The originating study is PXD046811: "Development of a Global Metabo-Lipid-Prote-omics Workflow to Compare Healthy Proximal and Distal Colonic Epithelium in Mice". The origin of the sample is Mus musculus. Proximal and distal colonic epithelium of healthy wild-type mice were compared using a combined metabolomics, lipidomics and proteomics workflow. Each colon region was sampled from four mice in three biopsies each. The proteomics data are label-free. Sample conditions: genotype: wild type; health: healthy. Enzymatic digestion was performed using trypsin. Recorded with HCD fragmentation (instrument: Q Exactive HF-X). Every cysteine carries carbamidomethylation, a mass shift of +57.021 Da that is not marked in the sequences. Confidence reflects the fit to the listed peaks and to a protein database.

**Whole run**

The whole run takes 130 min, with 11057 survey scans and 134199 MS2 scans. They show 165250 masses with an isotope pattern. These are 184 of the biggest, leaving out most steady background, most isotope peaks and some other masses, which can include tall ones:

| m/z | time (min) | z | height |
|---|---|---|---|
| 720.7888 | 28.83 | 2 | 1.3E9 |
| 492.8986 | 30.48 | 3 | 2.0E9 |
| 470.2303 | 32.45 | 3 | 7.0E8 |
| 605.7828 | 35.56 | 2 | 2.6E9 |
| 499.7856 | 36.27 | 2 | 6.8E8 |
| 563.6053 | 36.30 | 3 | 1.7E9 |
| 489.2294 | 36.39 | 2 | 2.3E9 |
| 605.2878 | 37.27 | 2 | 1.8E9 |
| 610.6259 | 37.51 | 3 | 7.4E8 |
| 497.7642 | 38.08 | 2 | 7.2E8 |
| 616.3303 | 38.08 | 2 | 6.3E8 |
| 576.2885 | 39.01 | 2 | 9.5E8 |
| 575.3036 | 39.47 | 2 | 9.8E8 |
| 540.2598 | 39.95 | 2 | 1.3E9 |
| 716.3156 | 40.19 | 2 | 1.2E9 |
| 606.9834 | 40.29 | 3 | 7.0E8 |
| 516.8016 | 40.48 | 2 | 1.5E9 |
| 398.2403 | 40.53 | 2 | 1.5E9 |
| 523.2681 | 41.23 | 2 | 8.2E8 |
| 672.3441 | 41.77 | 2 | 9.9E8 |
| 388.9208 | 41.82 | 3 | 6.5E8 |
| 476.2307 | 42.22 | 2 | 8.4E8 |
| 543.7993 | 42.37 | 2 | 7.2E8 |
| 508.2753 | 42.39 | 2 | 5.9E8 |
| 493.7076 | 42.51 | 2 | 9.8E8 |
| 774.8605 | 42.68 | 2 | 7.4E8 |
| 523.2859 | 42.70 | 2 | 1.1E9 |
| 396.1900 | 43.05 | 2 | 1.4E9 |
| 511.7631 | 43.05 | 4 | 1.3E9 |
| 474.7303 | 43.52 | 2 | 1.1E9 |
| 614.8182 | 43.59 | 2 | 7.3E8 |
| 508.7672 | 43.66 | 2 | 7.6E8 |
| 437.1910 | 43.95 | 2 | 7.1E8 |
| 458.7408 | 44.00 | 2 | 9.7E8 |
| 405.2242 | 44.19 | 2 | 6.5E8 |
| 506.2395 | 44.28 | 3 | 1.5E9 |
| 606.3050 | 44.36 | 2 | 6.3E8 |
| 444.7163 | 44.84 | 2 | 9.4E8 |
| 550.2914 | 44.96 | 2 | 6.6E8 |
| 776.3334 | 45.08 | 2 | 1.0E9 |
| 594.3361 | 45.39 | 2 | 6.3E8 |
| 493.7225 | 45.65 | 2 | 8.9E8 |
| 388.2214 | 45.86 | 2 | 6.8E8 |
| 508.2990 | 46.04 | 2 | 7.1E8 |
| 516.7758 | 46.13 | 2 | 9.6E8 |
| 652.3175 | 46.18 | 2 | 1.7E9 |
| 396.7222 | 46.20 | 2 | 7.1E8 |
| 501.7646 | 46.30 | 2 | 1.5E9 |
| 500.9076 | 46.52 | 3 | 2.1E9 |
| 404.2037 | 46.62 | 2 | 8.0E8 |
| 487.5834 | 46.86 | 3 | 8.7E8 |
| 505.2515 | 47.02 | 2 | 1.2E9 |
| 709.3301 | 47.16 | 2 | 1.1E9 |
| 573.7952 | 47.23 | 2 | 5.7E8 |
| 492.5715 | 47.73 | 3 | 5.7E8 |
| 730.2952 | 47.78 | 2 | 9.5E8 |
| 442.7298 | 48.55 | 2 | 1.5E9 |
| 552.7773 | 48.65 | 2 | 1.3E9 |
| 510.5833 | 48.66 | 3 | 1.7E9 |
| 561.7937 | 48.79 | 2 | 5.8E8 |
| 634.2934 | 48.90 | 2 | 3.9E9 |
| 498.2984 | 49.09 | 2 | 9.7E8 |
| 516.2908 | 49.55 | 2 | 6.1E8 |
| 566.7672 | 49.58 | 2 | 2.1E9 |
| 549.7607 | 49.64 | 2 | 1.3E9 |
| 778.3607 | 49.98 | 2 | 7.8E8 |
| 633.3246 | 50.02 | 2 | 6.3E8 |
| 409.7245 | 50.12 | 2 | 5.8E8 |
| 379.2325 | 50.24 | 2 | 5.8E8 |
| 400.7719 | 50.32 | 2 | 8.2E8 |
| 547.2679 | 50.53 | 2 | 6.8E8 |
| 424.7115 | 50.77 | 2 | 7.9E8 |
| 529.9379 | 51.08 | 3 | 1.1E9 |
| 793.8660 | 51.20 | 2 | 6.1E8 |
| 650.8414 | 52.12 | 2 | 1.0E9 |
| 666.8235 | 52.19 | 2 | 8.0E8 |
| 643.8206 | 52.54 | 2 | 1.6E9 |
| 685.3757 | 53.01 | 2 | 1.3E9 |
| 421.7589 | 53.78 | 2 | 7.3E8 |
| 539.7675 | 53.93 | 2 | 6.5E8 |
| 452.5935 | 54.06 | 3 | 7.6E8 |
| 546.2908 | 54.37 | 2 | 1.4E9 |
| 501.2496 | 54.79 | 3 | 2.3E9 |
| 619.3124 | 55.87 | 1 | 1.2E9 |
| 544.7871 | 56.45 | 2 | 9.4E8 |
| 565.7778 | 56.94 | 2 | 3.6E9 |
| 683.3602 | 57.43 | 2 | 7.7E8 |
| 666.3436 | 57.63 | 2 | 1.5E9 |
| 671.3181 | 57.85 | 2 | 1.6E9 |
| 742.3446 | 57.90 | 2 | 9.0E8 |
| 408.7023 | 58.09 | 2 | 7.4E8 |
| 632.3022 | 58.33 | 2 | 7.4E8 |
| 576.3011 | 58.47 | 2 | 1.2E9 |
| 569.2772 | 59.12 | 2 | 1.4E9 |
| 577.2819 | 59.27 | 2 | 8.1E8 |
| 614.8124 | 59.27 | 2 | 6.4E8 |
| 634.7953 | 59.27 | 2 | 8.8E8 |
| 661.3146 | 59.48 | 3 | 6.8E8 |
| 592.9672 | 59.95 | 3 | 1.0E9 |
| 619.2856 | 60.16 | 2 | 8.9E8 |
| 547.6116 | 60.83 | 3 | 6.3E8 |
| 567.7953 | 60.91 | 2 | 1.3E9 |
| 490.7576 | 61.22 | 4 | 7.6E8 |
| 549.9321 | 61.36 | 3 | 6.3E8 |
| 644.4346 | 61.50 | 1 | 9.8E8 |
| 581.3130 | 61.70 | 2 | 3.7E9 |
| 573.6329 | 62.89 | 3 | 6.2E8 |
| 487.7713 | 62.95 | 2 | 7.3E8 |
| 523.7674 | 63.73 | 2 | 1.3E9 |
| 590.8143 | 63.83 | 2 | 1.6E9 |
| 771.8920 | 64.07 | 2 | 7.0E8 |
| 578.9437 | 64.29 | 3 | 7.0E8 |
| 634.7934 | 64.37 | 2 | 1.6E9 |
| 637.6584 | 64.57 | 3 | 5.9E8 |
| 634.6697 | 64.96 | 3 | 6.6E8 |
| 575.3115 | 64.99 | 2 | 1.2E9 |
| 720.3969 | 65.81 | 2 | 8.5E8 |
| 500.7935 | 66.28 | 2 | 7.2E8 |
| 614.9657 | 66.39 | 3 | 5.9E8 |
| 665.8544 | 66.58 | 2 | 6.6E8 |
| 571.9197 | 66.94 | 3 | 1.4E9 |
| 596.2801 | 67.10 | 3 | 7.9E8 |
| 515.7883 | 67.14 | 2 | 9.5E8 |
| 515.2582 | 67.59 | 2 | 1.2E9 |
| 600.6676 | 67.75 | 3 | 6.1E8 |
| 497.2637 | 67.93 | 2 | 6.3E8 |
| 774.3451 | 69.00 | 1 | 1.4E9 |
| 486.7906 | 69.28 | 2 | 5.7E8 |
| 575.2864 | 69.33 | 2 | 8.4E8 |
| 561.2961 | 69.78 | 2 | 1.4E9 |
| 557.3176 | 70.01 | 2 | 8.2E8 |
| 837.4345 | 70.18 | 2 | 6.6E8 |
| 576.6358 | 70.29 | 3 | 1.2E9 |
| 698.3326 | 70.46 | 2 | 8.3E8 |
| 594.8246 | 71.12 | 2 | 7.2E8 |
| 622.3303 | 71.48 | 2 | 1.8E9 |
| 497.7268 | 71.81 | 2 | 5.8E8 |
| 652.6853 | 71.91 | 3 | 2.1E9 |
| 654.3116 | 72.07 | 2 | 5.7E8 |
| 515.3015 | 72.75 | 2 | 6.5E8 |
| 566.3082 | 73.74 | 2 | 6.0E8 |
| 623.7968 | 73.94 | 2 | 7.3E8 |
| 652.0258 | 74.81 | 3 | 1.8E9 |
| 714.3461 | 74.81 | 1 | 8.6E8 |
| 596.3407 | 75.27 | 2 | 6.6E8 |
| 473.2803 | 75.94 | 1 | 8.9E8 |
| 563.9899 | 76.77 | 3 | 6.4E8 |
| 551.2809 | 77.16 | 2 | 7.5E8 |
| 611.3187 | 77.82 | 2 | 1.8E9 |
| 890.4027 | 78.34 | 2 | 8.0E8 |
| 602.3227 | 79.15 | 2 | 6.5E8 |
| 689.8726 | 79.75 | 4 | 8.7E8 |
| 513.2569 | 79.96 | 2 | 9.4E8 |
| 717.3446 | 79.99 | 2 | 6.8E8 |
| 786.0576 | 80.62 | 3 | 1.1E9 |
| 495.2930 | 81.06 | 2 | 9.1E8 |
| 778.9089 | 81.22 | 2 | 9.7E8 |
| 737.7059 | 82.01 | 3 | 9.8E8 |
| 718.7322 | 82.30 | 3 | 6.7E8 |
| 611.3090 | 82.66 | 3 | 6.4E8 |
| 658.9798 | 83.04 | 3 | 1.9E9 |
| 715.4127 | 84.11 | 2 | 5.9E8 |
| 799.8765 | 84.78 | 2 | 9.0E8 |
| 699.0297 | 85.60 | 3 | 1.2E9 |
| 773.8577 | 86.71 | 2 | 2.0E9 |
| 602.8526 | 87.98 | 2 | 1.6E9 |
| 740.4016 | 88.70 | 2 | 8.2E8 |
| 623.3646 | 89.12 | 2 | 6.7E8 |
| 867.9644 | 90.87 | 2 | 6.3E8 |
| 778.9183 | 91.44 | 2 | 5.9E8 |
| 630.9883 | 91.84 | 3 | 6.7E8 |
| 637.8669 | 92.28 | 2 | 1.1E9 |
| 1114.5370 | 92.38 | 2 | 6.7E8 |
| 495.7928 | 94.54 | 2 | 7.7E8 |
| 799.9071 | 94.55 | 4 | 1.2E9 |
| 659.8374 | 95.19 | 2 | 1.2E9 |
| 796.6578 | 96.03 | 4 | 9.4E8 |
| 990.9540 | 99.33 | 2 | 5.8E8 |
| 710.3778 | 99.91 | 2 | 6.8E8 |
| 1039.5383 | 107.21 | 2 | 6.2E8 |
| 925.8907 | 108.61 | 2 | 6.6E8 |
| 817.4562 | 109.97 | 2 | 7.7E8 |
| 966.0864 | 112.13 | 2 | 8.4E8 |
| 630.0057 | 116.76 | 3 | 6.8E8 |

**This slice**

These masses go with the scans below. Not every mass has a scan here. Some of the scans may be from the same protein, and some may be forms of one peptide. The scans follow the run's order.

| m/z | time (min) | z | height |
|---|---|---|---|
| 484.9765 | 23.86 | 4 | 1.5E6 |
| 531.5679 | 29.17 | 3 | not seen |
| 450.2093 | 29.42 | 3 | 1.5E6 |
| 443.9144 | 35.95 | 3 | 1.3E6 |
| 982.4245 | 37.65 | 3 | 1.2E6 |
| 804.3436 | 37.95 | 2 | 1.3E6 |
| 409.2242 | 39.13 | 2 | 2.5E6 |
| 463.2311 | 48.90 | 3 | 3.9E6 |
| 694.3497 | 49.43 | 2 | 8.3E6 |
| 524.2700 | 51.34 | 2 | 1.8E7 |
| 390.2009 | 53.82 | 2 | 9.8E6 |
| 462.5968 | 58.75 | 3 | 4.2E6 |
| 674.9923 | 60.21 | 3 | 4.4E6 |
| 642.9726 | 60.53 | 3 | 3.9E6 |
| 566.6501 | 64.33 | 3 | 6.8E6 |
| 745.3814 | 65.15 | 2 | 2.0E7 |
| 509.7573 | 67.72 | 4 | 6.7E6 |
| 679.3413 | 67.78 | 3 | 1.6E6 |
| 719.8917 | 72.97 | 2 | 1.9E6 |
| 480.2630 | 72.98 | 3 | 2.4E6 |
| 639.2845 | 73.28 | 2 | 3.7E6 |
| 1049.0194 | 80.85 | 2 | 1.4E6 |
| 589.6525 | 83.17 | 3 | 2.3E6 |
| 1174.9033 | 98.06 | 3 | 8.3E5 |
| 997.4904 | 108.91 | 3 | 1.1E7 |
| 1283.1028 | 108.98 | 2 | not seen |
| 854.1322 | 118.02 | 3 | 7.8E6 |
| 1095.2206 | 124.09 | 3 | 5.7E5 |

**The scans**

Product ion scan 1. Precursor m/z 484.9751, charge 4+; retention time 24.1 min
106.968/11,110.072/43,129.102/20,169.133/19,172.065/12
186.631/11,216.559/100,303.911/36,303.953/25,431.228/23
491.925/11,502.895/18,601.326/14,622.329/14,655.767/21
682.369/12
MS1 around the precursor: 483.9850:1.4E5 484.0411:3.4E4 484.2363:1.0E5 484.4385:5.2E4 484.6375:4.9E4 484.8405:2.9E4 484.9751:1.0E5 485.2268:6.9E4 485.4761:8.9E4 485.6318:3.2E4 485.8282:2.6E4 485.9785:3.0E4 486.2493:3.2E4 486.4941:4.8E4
Interpreted peaks: 622.33 y5, 655.77 y11^2, 502.90 y13^3, 431.23 b3, 110.07 imm. H
Match: RHHPVCSGSCHATQFR, low
Protein: Kunitz-type protease inhibitor 1 (Spint1, Q9R097), if the peptide is right

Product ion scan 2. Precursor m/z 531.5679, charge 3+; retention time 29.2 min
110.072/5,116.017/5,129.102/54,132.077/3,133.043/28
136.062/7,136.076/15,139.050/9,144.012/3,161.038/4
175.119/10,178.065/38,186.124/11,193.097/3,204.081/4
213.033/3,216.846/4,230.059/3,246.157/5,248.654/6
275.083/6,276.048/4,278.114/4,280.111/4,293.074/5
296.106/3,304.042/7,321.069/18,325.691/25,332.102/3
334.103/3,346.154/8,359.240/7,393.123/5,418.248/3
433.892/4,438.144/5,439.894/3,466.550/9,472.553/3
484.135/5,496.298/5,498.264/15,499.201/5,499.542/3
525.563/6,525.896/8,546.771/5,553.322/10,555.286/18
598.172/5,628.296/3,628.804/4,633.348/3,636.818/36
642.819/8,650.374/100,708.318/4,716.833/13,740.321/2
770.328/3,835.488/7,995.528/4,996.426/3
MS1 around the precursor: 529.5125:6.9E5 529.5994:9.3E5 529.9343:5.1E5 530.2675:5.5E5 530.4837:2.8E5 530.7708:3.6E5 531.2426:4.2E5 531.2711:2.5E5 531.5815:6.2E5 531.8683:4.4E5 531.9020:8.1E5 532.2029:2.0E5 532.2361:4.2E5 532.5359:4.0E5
Interpreted peaks: 175.12 y1, 246.16 y2, 359.24 y3, 496.30 y4, 248.65 y4^2, 553.32 y5, 650.37 y6, 325.69 y6^2, 835.49 y8, 418.25 y8^2, 995.53 y9, 498.26 y9^2, 555.29 y10^2, 636.82 y11^2, 716.83 y12^2, 321.07 b2, 484.14 b3, 598.17 b4, 633.35 y6-NH3, 546.77 y10-NH3^2, 708.32 y12-NH3^2, 133.04 a1, 293.07 a2, 525.56 precursor-H2O^3, 525.90 precursor-NH3^3, 186.12 internal GK, 275.08 internal NC, 278.11 internal YN, 332.10 internal NCG, 346.15 internal CGK, 438.14 internal CYN, 110.07 imm. H, 136.08 imm. Y
Match: CCYNCGKPGHLAR, very high
Protein: CCHC-type zinc finger nucleic acid binding protein (Cnbp, P53996)

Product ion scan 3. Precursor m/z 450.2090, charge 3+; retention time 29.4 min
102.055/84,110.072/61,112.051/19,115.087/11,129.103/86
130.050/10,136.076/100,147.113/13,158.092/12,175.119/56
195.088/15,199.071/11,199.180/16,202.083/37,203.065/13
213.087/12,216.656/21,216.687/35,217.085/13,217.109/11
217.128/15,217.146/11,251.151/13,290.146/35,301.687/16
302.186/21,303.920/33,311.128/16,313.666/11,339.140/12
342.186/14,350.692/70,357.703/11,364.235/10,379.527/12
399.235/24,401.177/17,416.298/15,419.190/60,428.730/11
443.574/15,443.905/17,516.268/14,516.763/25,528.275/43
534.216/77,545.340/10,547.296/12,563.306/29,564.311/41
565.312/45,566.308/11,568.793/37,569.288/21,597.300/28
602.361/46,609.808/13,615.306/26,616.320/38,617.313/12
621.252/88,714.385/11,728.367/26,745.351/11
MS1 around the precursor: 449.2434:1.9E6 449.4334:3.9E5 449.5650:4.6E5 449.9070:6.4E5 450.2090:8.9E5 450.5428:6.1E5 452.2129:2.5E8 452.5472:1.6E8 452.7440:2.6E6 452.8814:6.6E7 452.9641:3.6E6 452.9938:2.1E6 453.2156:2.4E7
Interpreted peaks: 175.12 y1, 290.15 y2, 419.19 y3, 534.22 y4, 621.25 y5, 311.13 y5^2, 364.24 b3, 565.31 b6, 728.37 b7, 158.09 y1-NH3, 401.18 y3-H2O, 547.30 b6-H2O, 199.18 a2, 202.08 internal GSG, 339.14 internal HGSG, 102.06 imm. E, 110.07 imm. H, 136.08 imm. Y
Match: IIHGSGYSDEDR, very high
Protein: Guanine nucleotide-binding protein subunit alpha-14 (Gna14, P30677)

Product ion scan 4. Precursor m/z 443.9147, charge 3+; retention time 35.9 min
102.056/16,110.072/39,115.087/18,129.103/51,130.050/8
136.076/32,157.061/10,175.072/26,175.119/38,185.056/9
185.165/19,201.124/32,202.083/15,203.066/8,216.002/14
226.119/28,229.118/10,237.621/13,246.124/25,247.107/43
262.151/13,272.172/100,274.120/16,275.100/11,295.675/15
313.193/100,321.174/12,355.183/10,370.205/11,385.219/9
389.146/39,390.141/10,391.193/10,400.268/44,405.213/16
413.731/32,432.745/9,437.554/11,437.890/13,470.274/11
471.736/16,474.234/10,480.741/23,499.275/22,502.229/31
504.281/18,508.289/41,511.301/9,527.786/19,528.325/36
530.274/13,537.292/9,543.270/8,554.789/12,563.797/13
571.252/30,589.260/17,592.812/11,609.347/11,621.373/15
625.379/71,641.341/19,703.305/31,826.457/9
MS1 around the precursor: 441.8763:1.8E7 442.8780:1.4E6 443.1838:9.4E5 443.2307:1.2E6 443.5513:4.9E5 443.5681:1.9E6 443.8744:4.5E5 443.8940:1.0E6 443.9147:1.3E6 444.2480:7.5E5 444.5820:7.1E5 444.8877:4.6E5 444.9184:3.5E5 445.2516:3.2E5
Interpreted peaks: 175.12 y1, 508.29 y4, 621.37 y5, 537.29 y9^2, 355.18 b6^2, 592.81 y10-NH3^2, 102.06 imm. E, 110.07 imm. H, 136.08 imm. Y
Match: KQVSEHIAVYR, high
Protein: Selenoprotein P (Selenop, P70274)

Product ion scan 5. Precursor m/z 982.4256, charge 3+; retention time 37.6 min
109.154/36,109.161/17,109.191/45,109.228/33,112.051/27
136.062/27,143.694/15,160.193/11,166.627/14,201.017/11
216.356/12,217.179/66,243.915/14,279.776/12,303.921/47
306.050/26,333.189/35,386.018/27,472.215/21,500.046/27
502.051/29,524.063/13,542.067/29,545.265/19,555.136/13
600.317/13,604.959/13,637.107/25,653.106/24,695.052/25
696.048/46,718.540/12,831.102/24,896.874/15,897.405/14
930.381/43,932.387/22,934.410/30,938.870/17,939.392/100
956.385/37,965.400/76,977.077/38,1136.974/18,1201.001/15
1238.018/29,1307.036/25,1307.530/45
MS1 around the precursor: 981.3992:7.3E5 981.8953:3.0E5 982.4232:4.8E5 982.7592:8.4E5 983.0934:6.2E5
Interpreted peaks: 333.19 y3, 545.27 y5, 932.39 y8, 930.38 y28^3, 472.22 b4, 1201.00 b24^2, 1307.04 b26^2, 1307.53 b26^2+i
Match: RAEDECPSAAAASGAPGSRGDEEEPDSAR, low
Protein: PRKC apoptosis WT1 regulator protein (Pawr, Q925B0), if the peptide is right

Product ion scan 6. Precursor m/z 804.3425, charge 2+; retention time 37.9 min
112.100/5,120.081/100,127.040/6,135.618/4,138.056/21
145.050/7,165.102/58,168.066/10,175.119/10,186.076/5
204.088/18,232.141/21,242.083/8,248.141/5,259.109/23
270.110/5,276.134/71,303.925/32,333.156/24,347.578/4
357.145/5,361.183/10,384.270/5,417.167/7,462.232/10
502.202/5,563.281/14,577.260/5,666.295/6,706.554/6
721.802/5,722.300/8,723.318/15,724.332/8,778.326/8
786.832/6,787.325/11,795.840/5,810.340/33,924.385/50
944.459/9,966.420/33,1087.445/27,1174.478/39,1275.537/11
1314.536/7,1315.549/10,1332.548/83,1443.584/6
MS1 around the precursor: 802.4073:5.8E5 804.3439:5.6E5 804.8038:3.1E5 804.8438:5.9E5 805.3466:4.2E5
Interpreted peaks: 175.12 y1, 232.14 y2, 361.18 y3, 462.23 y4, 563.28 y5, 810.34 y7, 924.39 y8, 1087.45 y9, 1174.48 y10, 1275.54 y11, 1332.55 y12, 276.13 b2, 333.16 b3, 1314.54 y12-H2O, 1443.58 y13-NH3, 721.80 y13-H2O^2, 722.30 y13-NH3^2, 259.11 b2-NH3, 666.30 b6-H2O, 248.14 a2, 120.08 imm. F, 1315.55 y12-H2O+i
Match: FQGTSYNSCTTEGR, very high
Protein: 72 kDa type IV collagenase (Mmp2, P33434)

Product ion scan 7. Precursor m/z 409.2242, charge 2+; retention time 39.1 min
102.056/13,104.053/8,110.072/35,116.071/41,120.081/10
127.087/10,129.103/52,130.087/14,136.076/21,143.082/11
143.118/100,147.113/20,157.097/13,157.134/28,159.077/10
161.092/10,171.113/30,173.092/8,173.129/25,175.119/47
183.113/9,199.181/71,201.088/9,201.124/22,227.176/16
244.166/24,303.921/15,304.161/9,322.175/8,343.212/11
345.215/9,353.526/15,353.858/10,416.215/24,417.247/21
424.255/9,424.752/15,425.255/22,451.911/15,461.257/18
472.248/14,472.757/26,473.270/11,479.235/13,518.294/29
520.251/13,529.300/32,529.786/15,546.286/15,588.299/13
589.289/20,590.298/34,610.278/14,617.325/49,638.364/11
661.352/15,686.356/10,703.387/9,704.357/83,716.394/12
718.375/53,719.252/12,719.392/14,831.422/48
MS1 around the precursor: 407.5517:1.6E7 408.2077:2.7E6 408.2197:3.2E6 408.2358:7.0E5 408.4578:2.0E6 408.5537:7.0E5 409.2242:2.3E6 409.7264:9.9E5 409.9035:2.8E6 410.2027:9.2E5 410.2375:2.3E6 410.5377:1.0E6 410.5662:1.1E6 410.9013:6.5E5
Interpreted peaks: 175.12 y1, 304.16 y2, 417.25 y3, 546.29 y4, 617.33 y5, 704.36 y6, 201.12 b2, 686.36 y6-H2O, 183.11 b2-H2O, 173.13 a2, 244.17 a3, 102.06 imm. E
Match: ISAEIER, high or LSAEIER, very low
Mass alone cannot separate the I and L versions.
Protein: Guanine nucleotide-binding protein subunit alpha-14 (Gna14, P30677) (or a close relative)

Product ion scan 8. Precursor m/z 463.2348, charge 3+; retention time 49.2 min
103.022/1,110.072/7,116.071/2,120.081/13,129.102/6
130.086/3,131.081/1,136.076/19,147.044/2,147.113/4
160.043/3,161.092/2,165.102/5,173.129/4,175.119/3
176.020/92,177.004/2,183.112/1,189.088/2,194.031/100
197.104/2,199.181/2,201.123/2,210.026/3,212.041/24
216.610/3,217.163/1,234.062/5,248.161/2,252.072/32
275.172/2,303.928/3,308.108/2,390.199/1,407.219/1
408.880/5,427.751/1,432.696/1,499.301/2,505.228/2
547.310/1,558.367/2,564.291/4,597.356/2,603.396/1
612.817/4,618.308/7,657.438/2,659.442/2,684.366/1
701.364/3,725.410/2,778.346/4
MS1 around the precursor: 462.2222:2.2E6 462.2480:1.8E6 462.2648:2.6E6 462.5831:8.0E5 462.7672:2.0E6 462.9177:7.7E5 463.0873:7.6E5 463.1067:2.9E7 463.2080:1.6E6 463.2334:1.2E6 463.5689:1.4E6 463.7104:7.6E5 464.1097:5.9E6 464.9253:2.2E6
Interpreted peaks: 147.11 y1, 248.16 y2, 547.31 y5, 684.37 y6, 564.29 y10^2, 612.82 y11^2, 408.88 y11^3, 129.10 y1-H2O, 130.09 y1-NH3, 116.07 y2-NH3^2, 505.23 b9-H2O^2, 110.07 imm. H, 136.08 imm. Y
Match: YPSENLHDAITK, high
Protein: von Willebrand factor A domain-containing protein 8 (Vwa8, Q8CC88)

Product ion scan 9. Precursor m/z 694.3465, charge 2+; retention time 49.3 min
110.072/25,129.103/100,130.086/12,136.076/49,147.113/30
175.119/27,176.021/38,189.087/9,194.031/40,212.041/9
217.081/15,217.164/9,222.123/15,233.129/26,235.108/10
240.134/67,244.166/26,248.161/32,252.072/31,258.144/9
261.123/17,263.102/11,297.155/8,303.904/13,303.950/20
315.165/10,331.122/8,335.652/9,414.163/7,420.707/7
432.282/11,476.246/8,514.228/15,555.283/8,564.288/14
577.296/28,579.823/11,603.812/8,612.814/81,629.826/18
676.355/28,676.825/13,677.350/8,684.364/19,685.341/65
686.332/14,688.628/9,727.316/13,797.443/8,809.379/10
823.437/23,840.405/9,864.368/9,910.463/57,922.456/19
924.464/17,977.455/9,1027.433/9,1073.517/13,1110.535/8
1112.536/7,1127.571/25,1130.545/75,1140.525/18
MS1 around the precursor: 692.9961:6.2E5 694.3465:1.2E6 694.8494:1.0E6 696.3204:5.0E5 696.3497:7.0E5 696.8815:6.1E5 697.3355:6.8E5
Same neutral mass as scan 8, in a different charge state and at about the same time. Shared peaks include scan 8's y1, y2, y6, y10^2 and y11^2.
Interpreted peaks: 147.11 y1, 248.16 y2, 432.28 y4, 684.36 y6, 797.44 y7, 1127.57 y10, 564.29 y10^2, 612.81 y11^2, 261.12 b2, 514.23 b9^2, 1140.53 b10, 129.10 y1-H2O, 130.09 y1-NH3, 1110.54 y10-NH3, 555.28 y10-H2O^2, 603.81 y11-H2O^2, 233.13 a2, 1112.54 a10, 685.34 precursor-H2O^2, 331.12 internal SEN, 110.07 imm. H, 136.08 imm. Y
Match: YPSENLHDAITK, very high
Protein: von Willebrand factor A domain-containing protein 8 (Vwa8, Q8CC88)

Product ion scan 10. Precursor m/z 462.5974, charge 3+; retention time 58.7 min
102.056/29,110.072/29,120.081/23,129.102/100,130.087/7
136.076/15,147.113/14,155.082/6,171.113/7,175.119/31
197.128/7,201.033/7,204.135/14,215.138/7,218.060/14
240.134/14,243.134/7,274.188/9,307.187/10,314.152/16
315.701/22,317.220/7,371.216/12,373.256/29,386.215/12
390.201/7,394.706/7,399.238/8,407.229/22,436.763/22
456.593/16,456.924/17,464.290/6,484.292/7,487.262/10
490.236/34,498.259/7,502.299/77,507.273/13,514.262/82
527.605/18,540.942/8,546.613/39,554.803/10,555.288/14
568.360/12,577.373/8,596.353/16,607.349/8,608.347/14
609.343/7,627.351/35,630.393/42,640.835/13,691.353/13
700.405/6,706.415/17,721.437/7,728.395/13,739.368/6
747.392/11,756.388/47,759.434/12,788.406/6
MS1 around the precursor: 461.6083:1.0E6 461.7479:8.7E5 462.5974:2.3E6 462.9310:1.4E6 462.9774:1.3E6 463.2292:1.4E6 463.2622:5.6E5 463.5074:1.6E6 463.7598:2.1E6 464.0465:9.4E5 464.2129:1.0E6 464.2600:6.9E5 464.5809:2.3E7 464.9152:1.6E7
Interpreted peaks: 175.12 y1, 274.19 y2, 373.26 y3, 502.30 y4, 630.39 y5, 315.70 y5^2, 759.43 y6, 436.76 y7^2, 399.24 b3, 514.26 b4, 627.35 b5, 756.39 b6, 507.27 b8^2, 484.29 y4-H2O, 307.19 y5-NH3^2, 371.22 y6-H2O^2, 739.37 b6-NH3, 498.26 b8-H2O^2, 728.40 a6, 456.59 precursor-H2O^3, 456.92 precursor-NH3^3, 215.14 internal IE-CO, 243.13 internal IE, 102.06 imm. E
Match: RIEDLEKEVVR, very high
Protein: PRKC apoptosis WT1 regulator protein (Pawr, Q925B0)
Probable co-eluting peptide: RASAPLPGFSAPGR (3+), giving 386.22 b4, 487.26 y5, 596.35 b6, 691.35 y7, 788.41 y8

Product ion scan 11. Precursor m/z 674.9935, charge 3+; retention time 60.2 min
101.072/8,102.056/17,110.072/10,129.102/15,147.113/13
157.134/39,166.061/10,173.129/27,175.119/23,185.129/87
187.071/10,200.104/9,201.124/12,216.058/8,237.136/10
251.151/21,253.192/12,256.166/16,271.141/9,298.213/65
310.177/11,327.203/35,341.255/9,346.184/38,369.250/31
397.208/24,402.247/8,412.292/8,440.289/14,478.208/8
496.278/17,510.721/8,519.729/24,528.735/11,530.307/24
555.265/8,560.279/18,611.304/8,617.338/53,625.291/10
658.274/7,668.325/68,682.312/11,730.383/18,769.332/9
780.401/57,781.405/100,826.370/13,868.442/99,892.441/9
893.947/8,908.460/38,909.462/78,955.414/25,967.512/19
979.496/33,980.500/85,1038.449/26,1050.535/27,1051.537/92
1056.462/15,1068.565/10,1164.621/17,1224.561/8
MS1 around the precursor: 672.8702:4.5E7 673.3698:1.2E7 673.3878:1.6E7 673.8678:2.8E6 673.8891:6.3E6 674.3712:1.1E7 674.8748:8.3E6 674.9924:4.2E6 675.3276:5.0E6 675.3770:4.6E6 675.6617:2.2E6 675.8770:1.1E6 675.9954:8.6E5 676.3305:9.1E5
Interpreted peaks: 147.11 y1, 310.18 y2, 397.21 y3, 496.28 y4, 611.30 y5, 668.33 y6, 781.41 y7, 868.44 y8, 967.51 y9, 1068.57 y10, 251.15 b2, 682.31 b7, 826.37 b9, 955.41 b10, 478.21 b10^2, 1056.46 b11, 528.74 b11^2, 129.10 y1-H2O, 1051.54 y10-NH3, 1038.45 b11-H2O, 519.73 b11-H2O^2, 1224.56 b13-H2O, 102.06 imm. E, 110.07 imm. H
Match: LHSGATDSGETVSIGDVSYK, very high
Protein: von Willebrand factor A domain-containing protein 8 (Vwa8, Q8CC88)

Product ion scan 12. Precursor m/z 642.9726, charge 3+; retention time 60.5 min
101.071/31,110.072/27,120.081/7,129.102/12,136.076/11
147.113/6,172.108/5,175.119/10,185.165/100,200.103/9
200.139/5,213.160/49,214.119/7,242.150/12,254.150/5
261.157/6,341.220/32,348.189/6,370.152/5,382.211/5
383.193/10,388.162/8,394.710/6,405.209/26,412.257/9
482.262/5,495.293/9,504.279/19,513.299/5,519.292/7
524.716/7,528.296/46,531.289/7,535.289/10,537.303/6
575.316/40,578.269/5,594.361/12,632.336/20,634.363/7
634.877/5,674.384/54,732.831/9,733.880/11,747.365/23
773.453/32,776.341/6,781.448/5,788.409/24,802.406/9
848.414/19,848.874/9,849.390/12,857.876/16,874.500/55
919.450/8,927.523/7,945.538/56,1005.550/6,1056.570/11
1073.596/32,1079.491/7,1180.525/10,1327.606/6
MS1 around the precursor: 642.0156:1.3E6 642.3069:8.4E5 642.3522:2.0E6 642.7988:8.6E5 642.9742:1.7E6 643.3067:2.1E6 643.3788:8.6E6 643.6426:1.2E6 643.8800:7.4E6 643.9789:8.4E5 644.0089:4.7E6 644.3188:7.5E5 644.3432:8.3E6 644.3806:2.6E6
Interpreted peaks: 175.12 y1, 531.29 y4, 632.34 y5, 747.37 y6, 919.45 y8, 1327.61 y11, 732.83 y12^2, 776.34 y13^2, 857.88 y14^2, 213.16 b2, 1079.49 b9, 848.87 y14-H2O^2, 185.17 a2, 370.15 internal YSH-H2O, 388.16 internal YSH, 110.07 imm. H, 120.08 imm. F, 136.08 imm. Y
Match: VIYSHFTCATDTENIR, very high
Protein: Guanine nucleotide-binding protein subunit alpha-14 (Gna14, P30677)
Probable co-eluting peptide: VLQATVVAVGSGGK (2+), giving 147.11 y1, 261.16 y3, 341.22 b3, 348.19 y4, 405.21 y5, 412.26 b4, 504.28 y6, 513.30 b5, 575.32 y7, 674.38 y8, 773.45 y9, 874.50 y10, 945.54 y11, 1073.60 y12

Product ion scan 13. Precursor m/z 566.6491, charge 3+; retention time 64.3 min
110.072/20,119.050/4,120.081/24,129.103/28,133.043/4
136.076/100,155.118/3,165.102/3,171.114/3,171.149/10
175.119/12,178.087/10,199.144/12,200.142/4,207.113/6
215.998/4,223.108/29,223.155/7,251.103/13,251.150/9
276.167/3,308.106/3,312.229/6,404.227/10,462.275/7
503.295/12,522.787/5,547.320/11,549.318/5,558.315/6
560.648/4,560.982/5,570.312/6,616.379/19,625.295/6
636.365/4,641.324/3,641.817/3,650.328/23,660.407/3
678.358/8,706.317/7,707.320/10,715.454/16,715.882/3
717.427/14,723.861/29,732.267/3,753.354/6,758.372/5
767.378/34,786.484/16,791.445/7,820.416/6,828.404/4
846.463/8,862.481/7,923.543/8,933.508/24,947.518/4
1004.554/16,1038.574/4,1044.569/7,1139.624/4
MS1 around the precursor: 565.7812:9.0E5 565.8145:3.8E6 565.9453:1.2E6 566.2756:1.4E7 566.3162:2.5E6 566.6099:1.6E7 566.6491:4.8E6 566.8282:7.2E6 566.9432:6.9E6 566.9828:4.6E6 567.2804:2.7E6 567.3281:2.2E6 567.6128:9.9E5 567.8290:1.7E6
Interpreted peaks: 175.12 y1, 547.32 y5, 660.41 y6, 717.43 y7, 846.46 y8, 947.52 y9, 1044.57 y10, 522.79 y10^2, 251.15 b2, 715.88 y13-NH3^2, 636.37 b5-H2O, 223.16 a2, 560.65 precursor-H2O^3, 110.07 imm. H, 120.08 imm. F, 560.98 precursor-H2O^3+i
Match: HLQKFPTEGLSSVVR, very high
Protein: von Willebrand factor A domain-containing protein 8 (Vwa8, Q8CC88)
Probable co-eluting peptide: YSFCTDHAVLVQTR (3+), giving 251.10 b2, 276.17 y2, 404.23 y3, 503.30 y4, 616.38 y5, 786.48 y7, 923.54 y8, 1038.57 y9, 1139.62 y10

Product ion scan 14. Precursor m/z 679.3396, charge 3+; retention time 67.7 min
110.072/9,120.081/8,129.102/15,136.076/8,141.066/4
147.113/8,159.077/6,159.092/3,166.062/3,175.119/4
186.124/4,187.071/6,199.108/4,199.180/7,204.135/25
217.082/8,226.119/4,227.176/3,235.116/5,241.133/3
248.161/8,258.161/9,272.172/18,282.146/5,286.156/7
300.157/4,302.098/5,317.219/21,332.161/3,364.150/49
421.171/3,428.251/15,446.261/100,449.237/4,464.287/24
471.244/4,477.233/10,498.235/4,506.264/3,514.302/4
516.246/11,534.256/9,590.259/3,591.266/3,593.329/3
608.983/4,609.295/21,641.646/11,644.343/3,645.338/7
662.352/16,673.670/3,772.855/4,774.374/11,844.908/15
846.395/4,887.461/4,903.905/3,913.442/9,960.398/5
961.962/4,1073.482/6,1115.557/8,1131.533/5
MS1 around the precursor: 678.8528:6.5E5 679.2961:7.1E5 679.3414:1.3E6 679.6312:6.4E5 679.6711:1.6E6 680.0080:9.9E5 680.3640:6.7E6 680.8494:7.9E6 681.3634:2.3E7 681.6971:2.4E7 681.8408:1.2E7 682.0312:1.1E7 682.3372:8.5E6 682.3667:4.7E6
Interpreted peaks: 175.12 y1, 272.17 y2, 514.30 y4, 645.34 y5, 609.30 y11^2, 844.91 y14^2, 913.44 y15^2, 961.96 y16^2, 641.65 y16^3, 673.67 precursor-NH3^3, 110.07 imm. H, 159.09 imm. W
Match: IPHWERGEESAVMLEPR, very high
Protein: Carboxypeptidase Q (Cpq, Q9WVJ3)

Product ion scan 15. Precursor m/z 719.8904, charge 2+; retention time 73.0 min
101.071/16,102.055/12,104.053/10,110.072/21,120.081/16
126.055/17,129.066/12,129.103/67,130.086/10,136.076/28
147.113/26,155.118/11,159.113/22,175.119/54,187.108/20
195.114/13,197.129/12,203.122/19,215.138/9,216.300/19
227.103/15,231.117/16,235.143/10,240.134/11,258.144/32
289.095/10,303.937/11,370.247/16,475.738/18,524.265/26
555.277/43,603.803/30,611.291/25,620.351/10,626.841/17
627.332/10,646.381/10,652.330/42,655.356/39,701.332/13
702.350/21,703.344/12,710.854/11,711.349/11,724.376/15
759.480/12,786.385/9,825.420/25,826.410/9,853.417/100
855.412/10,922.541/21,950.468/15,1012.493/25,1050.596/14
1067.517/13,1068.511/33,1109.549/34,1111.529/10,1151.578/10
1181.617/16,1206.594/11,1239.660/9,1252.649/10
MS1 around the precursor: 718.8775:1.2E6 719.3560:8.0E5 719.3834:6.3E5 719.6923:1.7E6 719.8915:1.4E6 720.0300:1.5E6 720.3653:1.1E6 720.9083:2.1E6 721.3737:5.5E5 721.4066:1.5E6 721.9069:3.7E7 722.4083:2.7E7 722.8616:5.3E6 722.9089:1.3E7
Interpreted peaks: 175.12 y1, 646.38 y5, 759.48 y6, 922.54 y7, 1050.60 y8, 1181.62 y9, 1252.65 y10, 626.84 y10^2, 187.11 b2, 258.14 b3, 240.13 b3-H2O, 159.11 a2, 101.07 imm. Q, 102.06 imm. E, 104.05 imm. M, 136.08 imm. Y
Match: SVAMQYLELTKR, very high
Protein: von Willebrand factor A domain-containing protein 8 (Vwa8, Q8CC88)
Probable co-eluting peptide: GGRPNEIEPPPPEMPPWQK (3+), giving 147.11 y1, 611.29 b6, 655.36 y5, 724.38 b7, 853.42 b8, 950.47 b9, 1012.49 y8, 1109.55 y9, 1206.59 y10

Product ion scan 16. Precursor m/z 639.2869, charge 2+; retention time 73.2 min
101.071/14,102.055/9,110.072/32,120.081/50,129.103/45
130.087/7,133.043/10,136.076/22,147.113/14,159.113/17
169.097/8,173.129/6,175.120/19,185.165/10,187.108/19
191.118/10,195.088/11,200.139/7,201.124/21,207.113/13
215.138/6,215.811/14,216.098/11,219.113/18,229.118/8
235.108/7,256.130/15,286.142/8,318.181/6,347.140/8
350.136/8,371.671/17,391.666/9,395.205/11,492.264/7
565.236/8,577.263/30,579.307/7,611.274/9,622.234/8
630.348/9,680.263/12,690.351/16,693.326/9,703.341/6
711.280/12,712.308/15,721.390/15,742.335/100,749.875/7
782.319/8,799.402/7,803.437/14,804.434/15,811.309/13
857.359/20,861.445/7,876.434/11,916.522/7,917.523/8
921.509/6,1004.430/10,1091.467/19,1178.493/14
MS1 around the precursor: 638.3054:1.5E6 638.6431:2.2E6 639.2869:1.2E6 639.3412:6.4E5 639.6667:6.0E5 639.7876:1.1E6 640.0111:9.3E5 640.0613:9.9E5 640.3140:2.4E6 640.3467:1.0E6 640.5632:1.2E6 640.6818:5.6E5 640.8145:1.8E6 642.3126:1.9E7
Interpreted peaks: 175.12 y1, 742.34 y5, 371.67 y5^2, 857.36 y6, 1004.43 y7, 1091.47 y8, 1178.49 y9, 187.11 b2, 169.10 b2-H2O, 256.13 b3-H2O, 159.11 a2, 350.14 internal SFD, 120.08 imm. F, 133.04 imm. C(cam), 136.08 imm. Y
Match: VSSFDPCFYR, very high
Protein: N-acetyllactosaminide beta-1,3-N-acetylglucosaminyltransferase 3 (B3gnt3, Q5JCS9)
Probable co-eluting peptide: HCASPSAASQLILPDSMK (3+), giving 147.11 y1, 577.26 y5, 690.35 y6, 803.44 y7, 916.52 y8

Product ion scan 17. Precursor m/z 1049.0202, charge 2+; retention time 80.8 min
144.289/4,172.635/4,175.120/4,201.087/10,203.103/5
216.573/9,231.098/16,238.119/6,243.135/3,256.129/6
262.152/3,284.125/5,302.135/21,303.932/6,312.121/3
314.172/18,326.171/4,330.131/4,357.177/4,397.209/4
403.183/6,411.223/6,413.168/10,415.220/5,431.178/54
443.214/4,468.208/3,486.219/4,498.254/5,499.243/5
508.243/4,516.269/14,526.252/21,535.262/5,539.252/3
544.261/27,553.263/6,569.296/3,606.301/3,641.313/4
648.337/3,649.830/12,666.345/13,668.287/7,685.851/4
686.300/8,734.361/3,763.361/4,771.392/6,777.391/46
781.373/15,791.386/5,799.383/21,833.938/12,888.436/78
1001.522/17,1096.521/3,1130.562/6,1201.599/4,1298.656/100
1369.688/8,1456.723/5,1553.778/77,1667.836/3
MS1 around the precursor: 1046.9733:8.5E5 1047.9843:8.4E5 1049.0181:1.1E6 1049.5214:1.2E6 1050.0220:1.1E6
Interpreted peaks: 175.12 y1, 262.15 y2, 535.26 y4, 606.30 y5, 734.36 y7, 791.39 y8, 888.44 y9, 1001.52 y10, 1130.56 y11, 1201.60 y12, 1298.66 y13, 649.83 y13^2, 1369.69 y14, 1456.72 y15, 1553.78 y16, 777.39 y16^2, 833.94 y17^2, 231.10 b2, 302.14 b3, 431.18 b4, 544.26 b5, 641.31 b6, 799.38 b8, 1096.52 b11, 284.13 b3-H2O, 413.17 b4-H2O, 526.25 b5-H2O, 781.37 b8-H2O, 203.10 a2, 403.18 a4, 516.27 a5, 771.39 a8, 201.09 internal EA, 238.12 internal PSA-H2O, 243.14 internal EL, 256.13 internal PSA, 312.12 internal EAE-H2O, 314.17 internal AEL, 330.13 internal EAE, 397.21 internal ELPG, 411.22 internal AELP, 443.21 internal EAEL, 553.26 internal PSAPAE
Match: TEAELPSAPAELPGGAACLSR, very high
Protein: Kunitz-type protease inhibitor 1 (Spint1, Q9R097)

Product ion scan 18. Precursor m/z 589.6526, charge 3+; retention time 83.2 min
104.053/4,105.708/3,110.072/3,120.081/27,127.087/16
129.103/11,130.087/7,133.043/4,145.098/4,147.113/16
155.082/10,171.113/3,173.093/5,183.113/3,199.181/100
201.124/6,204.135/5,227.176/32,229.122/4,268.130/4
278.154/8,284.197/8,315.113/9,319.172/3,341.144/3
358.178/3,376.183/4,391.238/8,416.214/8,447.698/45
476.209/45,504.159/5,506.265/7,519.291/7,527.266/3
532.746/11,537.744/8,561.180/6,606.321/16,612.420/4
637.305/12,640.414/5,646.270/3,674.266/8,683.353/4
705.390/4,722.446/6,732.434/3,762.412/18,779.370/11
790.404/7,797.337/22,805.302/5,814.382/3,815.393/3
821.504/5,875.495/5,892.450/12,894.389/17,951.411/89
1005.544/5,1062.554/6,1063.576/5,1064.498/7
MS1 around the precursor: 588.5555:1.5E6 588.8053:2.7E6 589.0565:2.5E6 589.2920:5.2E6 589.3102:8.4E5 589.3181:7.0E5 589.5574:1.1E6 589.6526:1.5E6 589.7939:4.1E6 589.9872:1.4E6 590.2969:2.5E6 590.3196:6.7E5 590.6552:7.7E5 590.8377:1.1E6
Interpreted peaks: 319.17 y3, 519.29 y5, 606.32 y6, 705.39 y7, 762.41 y8, 875.50 y9, 779.37 b7, 892.45 b8, 1005.54 b9, 1062.55 b10
Match: YRSDGSLLLGVSSLSGR, high
Protein: Methylosome protein WDR77 (Wdr77, Q99J09)
Probable co-eluting peptide: LLGPCMDIMK (2+), giving 147.11 y1, 227.18 b2, 278.15 y2, 284.20 b3, 391.24 y3, 506.27 y4, 637.31 y5, 797.34 y6, 894.39 y7, 951.41 y8, 1064.50 y9

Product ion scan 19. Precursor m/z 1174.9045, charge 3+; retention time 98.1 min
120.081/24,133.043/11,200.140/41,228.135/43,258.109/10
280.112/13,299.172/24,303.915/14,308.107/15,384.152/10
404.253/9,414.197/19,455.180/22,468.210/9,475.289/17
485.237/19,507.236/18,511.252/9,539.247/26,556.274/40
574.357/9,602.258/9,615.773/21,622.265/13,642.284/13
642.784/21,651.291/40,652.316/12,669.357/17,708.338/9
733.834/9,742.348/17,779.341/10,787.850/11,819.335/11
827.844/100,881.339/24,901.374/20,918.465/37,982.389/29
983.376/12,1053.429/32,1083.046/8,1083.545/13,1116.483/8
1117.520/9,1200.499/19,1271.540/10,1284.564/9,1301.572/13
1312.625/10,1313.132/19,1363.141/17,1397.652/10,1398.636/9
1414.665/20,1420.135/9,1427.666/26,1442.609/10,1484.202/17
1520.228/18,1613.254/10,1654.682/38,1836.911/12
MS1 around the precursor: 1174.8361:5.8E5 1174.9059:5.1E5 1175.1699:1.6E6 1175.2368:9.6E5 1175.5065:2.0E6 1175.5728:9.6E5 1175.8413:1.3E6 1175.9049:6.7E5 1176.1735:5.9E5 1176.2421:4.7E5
Interpreted peaks: 404.25 y4, 475.29 y5, 574.36 y6, 918.47 y16^2, 1083.05 y19^2, 1312.63 y23^2, 1363.14 y24^2, 1427.67 y25^2, 1484.20 y26^2, 228.14 b2, 299.17 b3, 414.20 b4, 485.24 b5, 556.27 b6, 669.36 b7, 468.21 b5-NH3, 539.25 b6-NH3, 200.14 a2, 258.11 internal ADA, 133.04 imm. C(cam), 1083.55 y19^2+i, 1313.13 y23^2+i
Match: NLADAAIETNTEDSLEPELENYKCEVVAGSLK, high
Protein: von Willebrand factor A domain-containing protein 8 (Vwa8, Q8CC88)

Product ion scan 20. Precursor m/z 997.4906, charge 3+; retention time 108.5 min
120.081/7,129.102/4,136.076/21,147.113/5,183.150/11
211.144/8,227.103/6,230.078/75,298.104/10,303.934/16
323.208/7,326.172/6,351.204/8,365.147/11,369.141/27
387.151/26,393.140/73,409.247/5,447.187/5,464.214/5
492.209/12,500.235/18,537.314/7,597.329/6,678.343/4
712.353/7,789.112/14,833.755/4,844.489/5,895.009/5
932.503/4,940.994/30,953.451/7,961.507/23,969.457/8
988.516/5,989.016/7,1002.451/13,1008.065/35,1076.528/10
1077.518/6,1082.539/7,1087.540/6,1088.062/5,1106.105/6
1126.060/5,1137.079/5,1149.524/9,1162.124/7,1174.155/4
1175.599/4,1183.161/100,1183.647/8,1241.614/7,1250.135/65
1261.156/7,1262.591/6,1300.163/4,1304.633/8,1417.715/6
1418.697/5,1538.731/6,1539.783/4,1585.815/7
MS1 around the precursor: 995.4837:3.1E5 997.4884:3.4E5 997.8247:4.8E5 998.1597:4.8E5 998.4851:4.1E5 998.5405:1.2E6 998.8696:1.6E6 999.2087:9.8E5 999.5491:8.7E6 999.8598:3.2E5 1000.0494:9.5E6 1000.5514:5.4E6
Interpreted peaks: 147.11 y1, 961.51 y8, 1076.53 y9, 1175.60 y10, 1304.63 y11, 1417.72 y12, 1087.54 y19^2, 1137.08 y20^2, 1250.14 y22^2, 230.08 b2, 393.14 b3, 492.21 b4, 129.10 y1-H2O, 1241.61 y22-NH3^2, 365.15 a3, 464.21 a4, 326.17 internal VPE, 136.08 imm. Y
Match: DNYVPEVSALDQEIIEVDPDTKEMLK, high
Protein: Small ribosomal subunit protein eS17 (Rps17, P63276)

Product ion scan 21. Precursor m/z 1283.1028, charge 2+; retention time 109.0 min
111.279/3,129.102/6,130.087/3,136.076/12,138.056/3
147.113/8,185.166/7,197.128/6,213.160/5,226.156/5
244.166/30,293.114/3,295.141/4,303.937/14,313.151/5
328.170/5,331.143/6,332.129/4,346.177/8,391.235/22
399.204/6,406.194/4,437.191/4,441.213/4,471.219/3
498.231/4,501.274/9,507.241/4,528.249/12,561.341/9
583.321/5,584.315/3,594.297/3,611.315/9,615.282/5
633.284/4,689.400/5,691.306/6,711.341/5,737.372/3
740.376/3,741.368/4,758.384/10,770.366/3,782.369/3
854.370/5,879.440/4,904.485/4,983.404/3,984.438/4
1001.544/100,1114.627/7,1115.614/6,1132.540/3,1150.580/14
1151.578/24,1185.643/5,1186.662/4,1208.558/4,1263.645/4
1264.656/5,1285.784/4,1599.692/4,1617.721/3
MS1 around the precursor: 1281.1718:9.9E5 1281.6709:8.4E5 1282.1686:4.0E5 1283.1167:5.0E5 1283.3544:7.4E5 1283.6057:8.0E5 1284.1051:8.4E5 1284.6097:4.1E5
Interpreted peaks: 147.11 y1, 406.19 y4, 507.24 y5, 782.37 y7, 1150.58 y11, 594.30 b5, 129.10 y1-H2O, 130.09 y1-NH3, 346.18 b3-H2O, 136.08 imm. Y, 1151.58 y11+i
Match: YSLVMEADSGTFLPTGLQFTGSDK with an M+1 precursor, low
Protein: Carboxypeptidase Q (Cpq, Q9WVJ3), if the peptide is right

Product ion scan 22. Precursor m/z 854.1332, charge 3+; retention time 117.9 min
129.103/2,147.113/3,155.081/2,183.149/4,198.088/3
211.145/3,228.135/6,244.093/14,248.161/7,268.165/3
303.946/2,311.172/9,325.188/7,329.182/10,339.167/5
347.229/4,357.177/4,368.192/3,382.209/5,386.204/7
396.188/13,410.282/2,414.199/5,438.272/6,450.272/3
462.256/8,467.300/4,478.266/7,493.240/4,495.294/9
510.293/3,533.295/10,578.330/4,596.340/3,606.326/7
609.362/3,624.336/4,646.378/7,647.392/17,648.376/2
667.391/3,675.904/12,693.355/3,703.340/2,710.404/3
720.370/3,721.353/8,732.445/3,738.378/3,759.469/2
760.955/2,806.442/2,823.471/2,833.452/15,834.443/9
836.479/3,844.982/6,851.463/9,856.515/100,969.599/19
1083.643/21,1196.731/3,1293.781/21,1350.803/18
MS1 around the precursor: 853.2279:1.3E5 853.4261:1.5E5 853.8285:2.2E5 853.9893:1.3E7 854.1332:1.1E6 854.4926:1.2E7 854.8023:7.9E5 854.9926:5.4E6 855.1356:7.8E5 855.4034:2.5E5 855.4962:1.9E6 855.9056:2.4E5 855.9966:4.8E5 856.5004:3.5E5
Interpreted peaks: 147.11 y1, 228.14 b3, 382.21 y7-NH3^2, 129.10 a2
Match: VGAVASLIQSVASFSIYSPHTGIQK, low
Protein: Carboxypeptidase Q (Cpq, Q9WVJ3), if the peptide is right
Probable co-eluting peptide: EGGLGPLNIPLLADVTK (2+), giving 244.09 b3, 248.16 y2, 347.23 y3, 357.18 b4, 414.20 b5, 462.26 y4, 533.30 y5, 624.34 b7, 646.38 y6, 738.38 b8, 851.46 b9, 856.52 y8, 969.60 y9, 1083.64 y10, 1196.73 y11, 1293.78 y12, 1350.80 y13

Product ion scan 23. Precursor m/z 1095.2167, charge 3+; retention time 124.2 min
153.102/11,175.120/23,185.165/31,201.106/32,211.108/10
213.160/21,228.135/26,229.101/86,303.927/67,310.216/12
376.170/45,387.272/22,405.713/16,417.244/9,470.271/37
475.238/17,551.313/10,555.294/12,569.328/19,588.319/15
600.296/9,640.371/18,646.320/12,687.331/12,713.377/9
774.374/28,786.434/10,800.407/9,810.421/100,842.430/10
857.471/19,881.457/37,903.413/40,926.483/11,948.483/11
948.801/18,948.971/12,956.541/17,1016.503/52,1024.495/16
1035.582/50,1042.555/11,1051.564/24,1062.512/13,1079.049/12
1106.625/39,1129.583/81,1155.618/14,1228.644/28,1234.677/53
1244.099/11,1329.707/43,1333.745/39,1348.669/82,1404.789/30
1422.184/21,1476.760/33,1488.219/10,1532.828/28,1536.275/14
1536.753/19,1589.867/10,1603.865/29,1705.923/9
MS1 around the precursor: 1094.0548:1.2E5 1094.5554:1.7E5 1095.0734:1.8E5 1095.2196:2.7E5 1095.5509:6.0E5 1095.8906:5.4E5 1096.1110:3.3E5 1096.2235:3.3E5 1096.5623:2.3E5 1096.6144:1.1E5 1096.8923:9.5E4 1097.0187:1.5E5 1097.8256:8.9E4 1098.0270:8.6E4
Interpreted peaks: 175.12 y1, 555.29 y5, 713.38 y7, 810.42 y8, 405.71 y8^2, 881.46 y9, 1051.56 y11, 948.97 y18^2, 1079.05 y20^2, 1348.67 y25^2, 1422.18 y26^2, 1536.28 y28^2, 1024.50 y28^3, 213.16 b2, 310.22 b3, 588.32 b5, 185.17 a2, 376.17 internal PMF, 687.33 internal PIDDVF
Match: VLPMFPIDDVFLGMCLQQQGLAPGTHSGVR, high
Protein: N-acetyllactosaminide beta-1,3-N-acetylglucosaminyltransferase 3 (B3gnt3, Q5JCS9)
Probable co-eluting peptide: VQSGLDLFTVLLEQNDLER (2+), giving 228.14 b2, 417.24 y3, 600.30 b6, 646.32 y5, 774.37 y6, 903.41 y7, 1016.50 y8, 1129.58 y9, 1329.71 y11, 1476.76 y12

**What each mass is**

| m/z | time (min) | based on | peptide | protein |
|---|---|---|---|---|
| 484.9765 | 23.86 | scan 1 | RHHPVCSGSCHATQFR (uncertain) | Spint1, if the peptide is right |
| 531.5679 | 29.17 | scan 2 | CCYNCGKPGHLAR | Cnbp |
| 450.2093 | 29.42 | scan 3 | IIHGSGYSDEDR | Gna14 |
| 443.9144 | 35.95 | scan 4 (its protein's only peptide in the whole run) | KQVSEHIAVYR | Selenop (rests on one peptide) |
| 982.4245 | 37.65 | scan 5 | RAEDECPSAAAASGAPGSRGDEEEPDSAR (uncertain) | Pawr, if the peptide is right |
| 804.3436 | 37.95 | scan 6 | FQGTSYNSCTTEGR | Mmp2 |
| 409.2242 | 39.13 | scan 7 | ISAEIER | Gna14 (or a close relative) |
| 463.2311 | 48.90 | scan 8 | YPSENLHDAITK | Vwa8 |
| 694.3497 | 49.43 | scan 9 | YPSENLHDAITK | Vwa8 |
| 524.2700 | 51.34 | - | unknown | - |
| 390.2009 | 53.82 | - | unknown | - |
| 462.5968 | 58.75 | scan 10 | RIEDLEKEVVR | Pawr |
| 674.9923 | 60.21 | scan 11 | LHSGATDSGETVSIGDVSYK | Vwa8 |
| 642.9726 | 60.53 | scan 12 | VIYSHFTCATDTENIR | Gna14 |
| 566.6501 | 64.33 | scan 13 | HLQKFPTEGLSSVVR | Vwa8 |
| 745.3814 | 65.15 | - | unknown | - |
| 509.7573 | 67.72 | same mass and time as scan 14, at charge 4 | IPHWERGEESAVMLEPR | Cpq |
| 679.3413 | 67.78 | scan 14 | IPHWERGEESAVMLEPR | Cpq |
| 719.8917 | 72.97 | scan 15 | SVAMQYLELTKR | Vwa8 |
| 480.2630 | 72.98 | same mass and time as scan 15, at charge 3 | SVAMQYLELTKR | Vwa8 |
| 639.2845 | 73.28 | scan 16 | VSSFDPCFYR | B3gnt3 |
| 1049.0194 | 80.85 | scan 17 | TEAELPSAPAELPGGAACLSR | Spint1 |
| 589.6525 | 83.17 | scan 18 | YRSDGSLLLGVSSLSGR | Wdr77 |
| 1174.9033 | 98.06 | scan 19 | NLADAAIETNTEDSLEPELENYKCEVVAGSLK | Vwa8 |
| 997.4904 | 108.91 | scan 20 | DNYVPEVSALDQEIIEVDPDTKEMLK | Rps17 |
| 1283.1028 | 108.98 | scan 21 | YSLVMEADSGTFLPTGLQFTGSDK with an M+1 precursor (uncertain) | Cpq, if the peptide is right |
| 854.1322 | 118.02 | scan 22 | VGAVASLIQSVASFSIYSPHTGIQK (uncertain) | Cpq, if the peptide is right |
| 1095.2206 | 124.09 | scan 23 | VLPMFPIDDVFLGMCLQQQGLAPGTHSGVR | B3gnt3 |

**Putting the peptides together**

- Scans 3, 7 and 12: 3 peptides of Guanine nucleotide-binding protein subunit alpha-14 (Gna14, P30677). These scans cover residues 17-23, 57-68 and 319-334 of its 355 residues. 1 of the peptides could also come from a close relative.
- Scans 8, 9, 11, 13, 15 and 19: 5 peptides of von Willebrand factor A domain-containing protein 8 (Vwa8, Q8CC88). These scans cover residues 46-65, 117-128, 671-682, 700-731 and 985-999 of its 1905 residues.
- Scans 16 and 23: 2 peptides of N-acetyllactosaminide beta-1,3-N-acetylglucosaminyltransferase 3 (B3gnt3, Q5JCS9). These scans cover residues 289-318 and 329-338 of its 372 residues.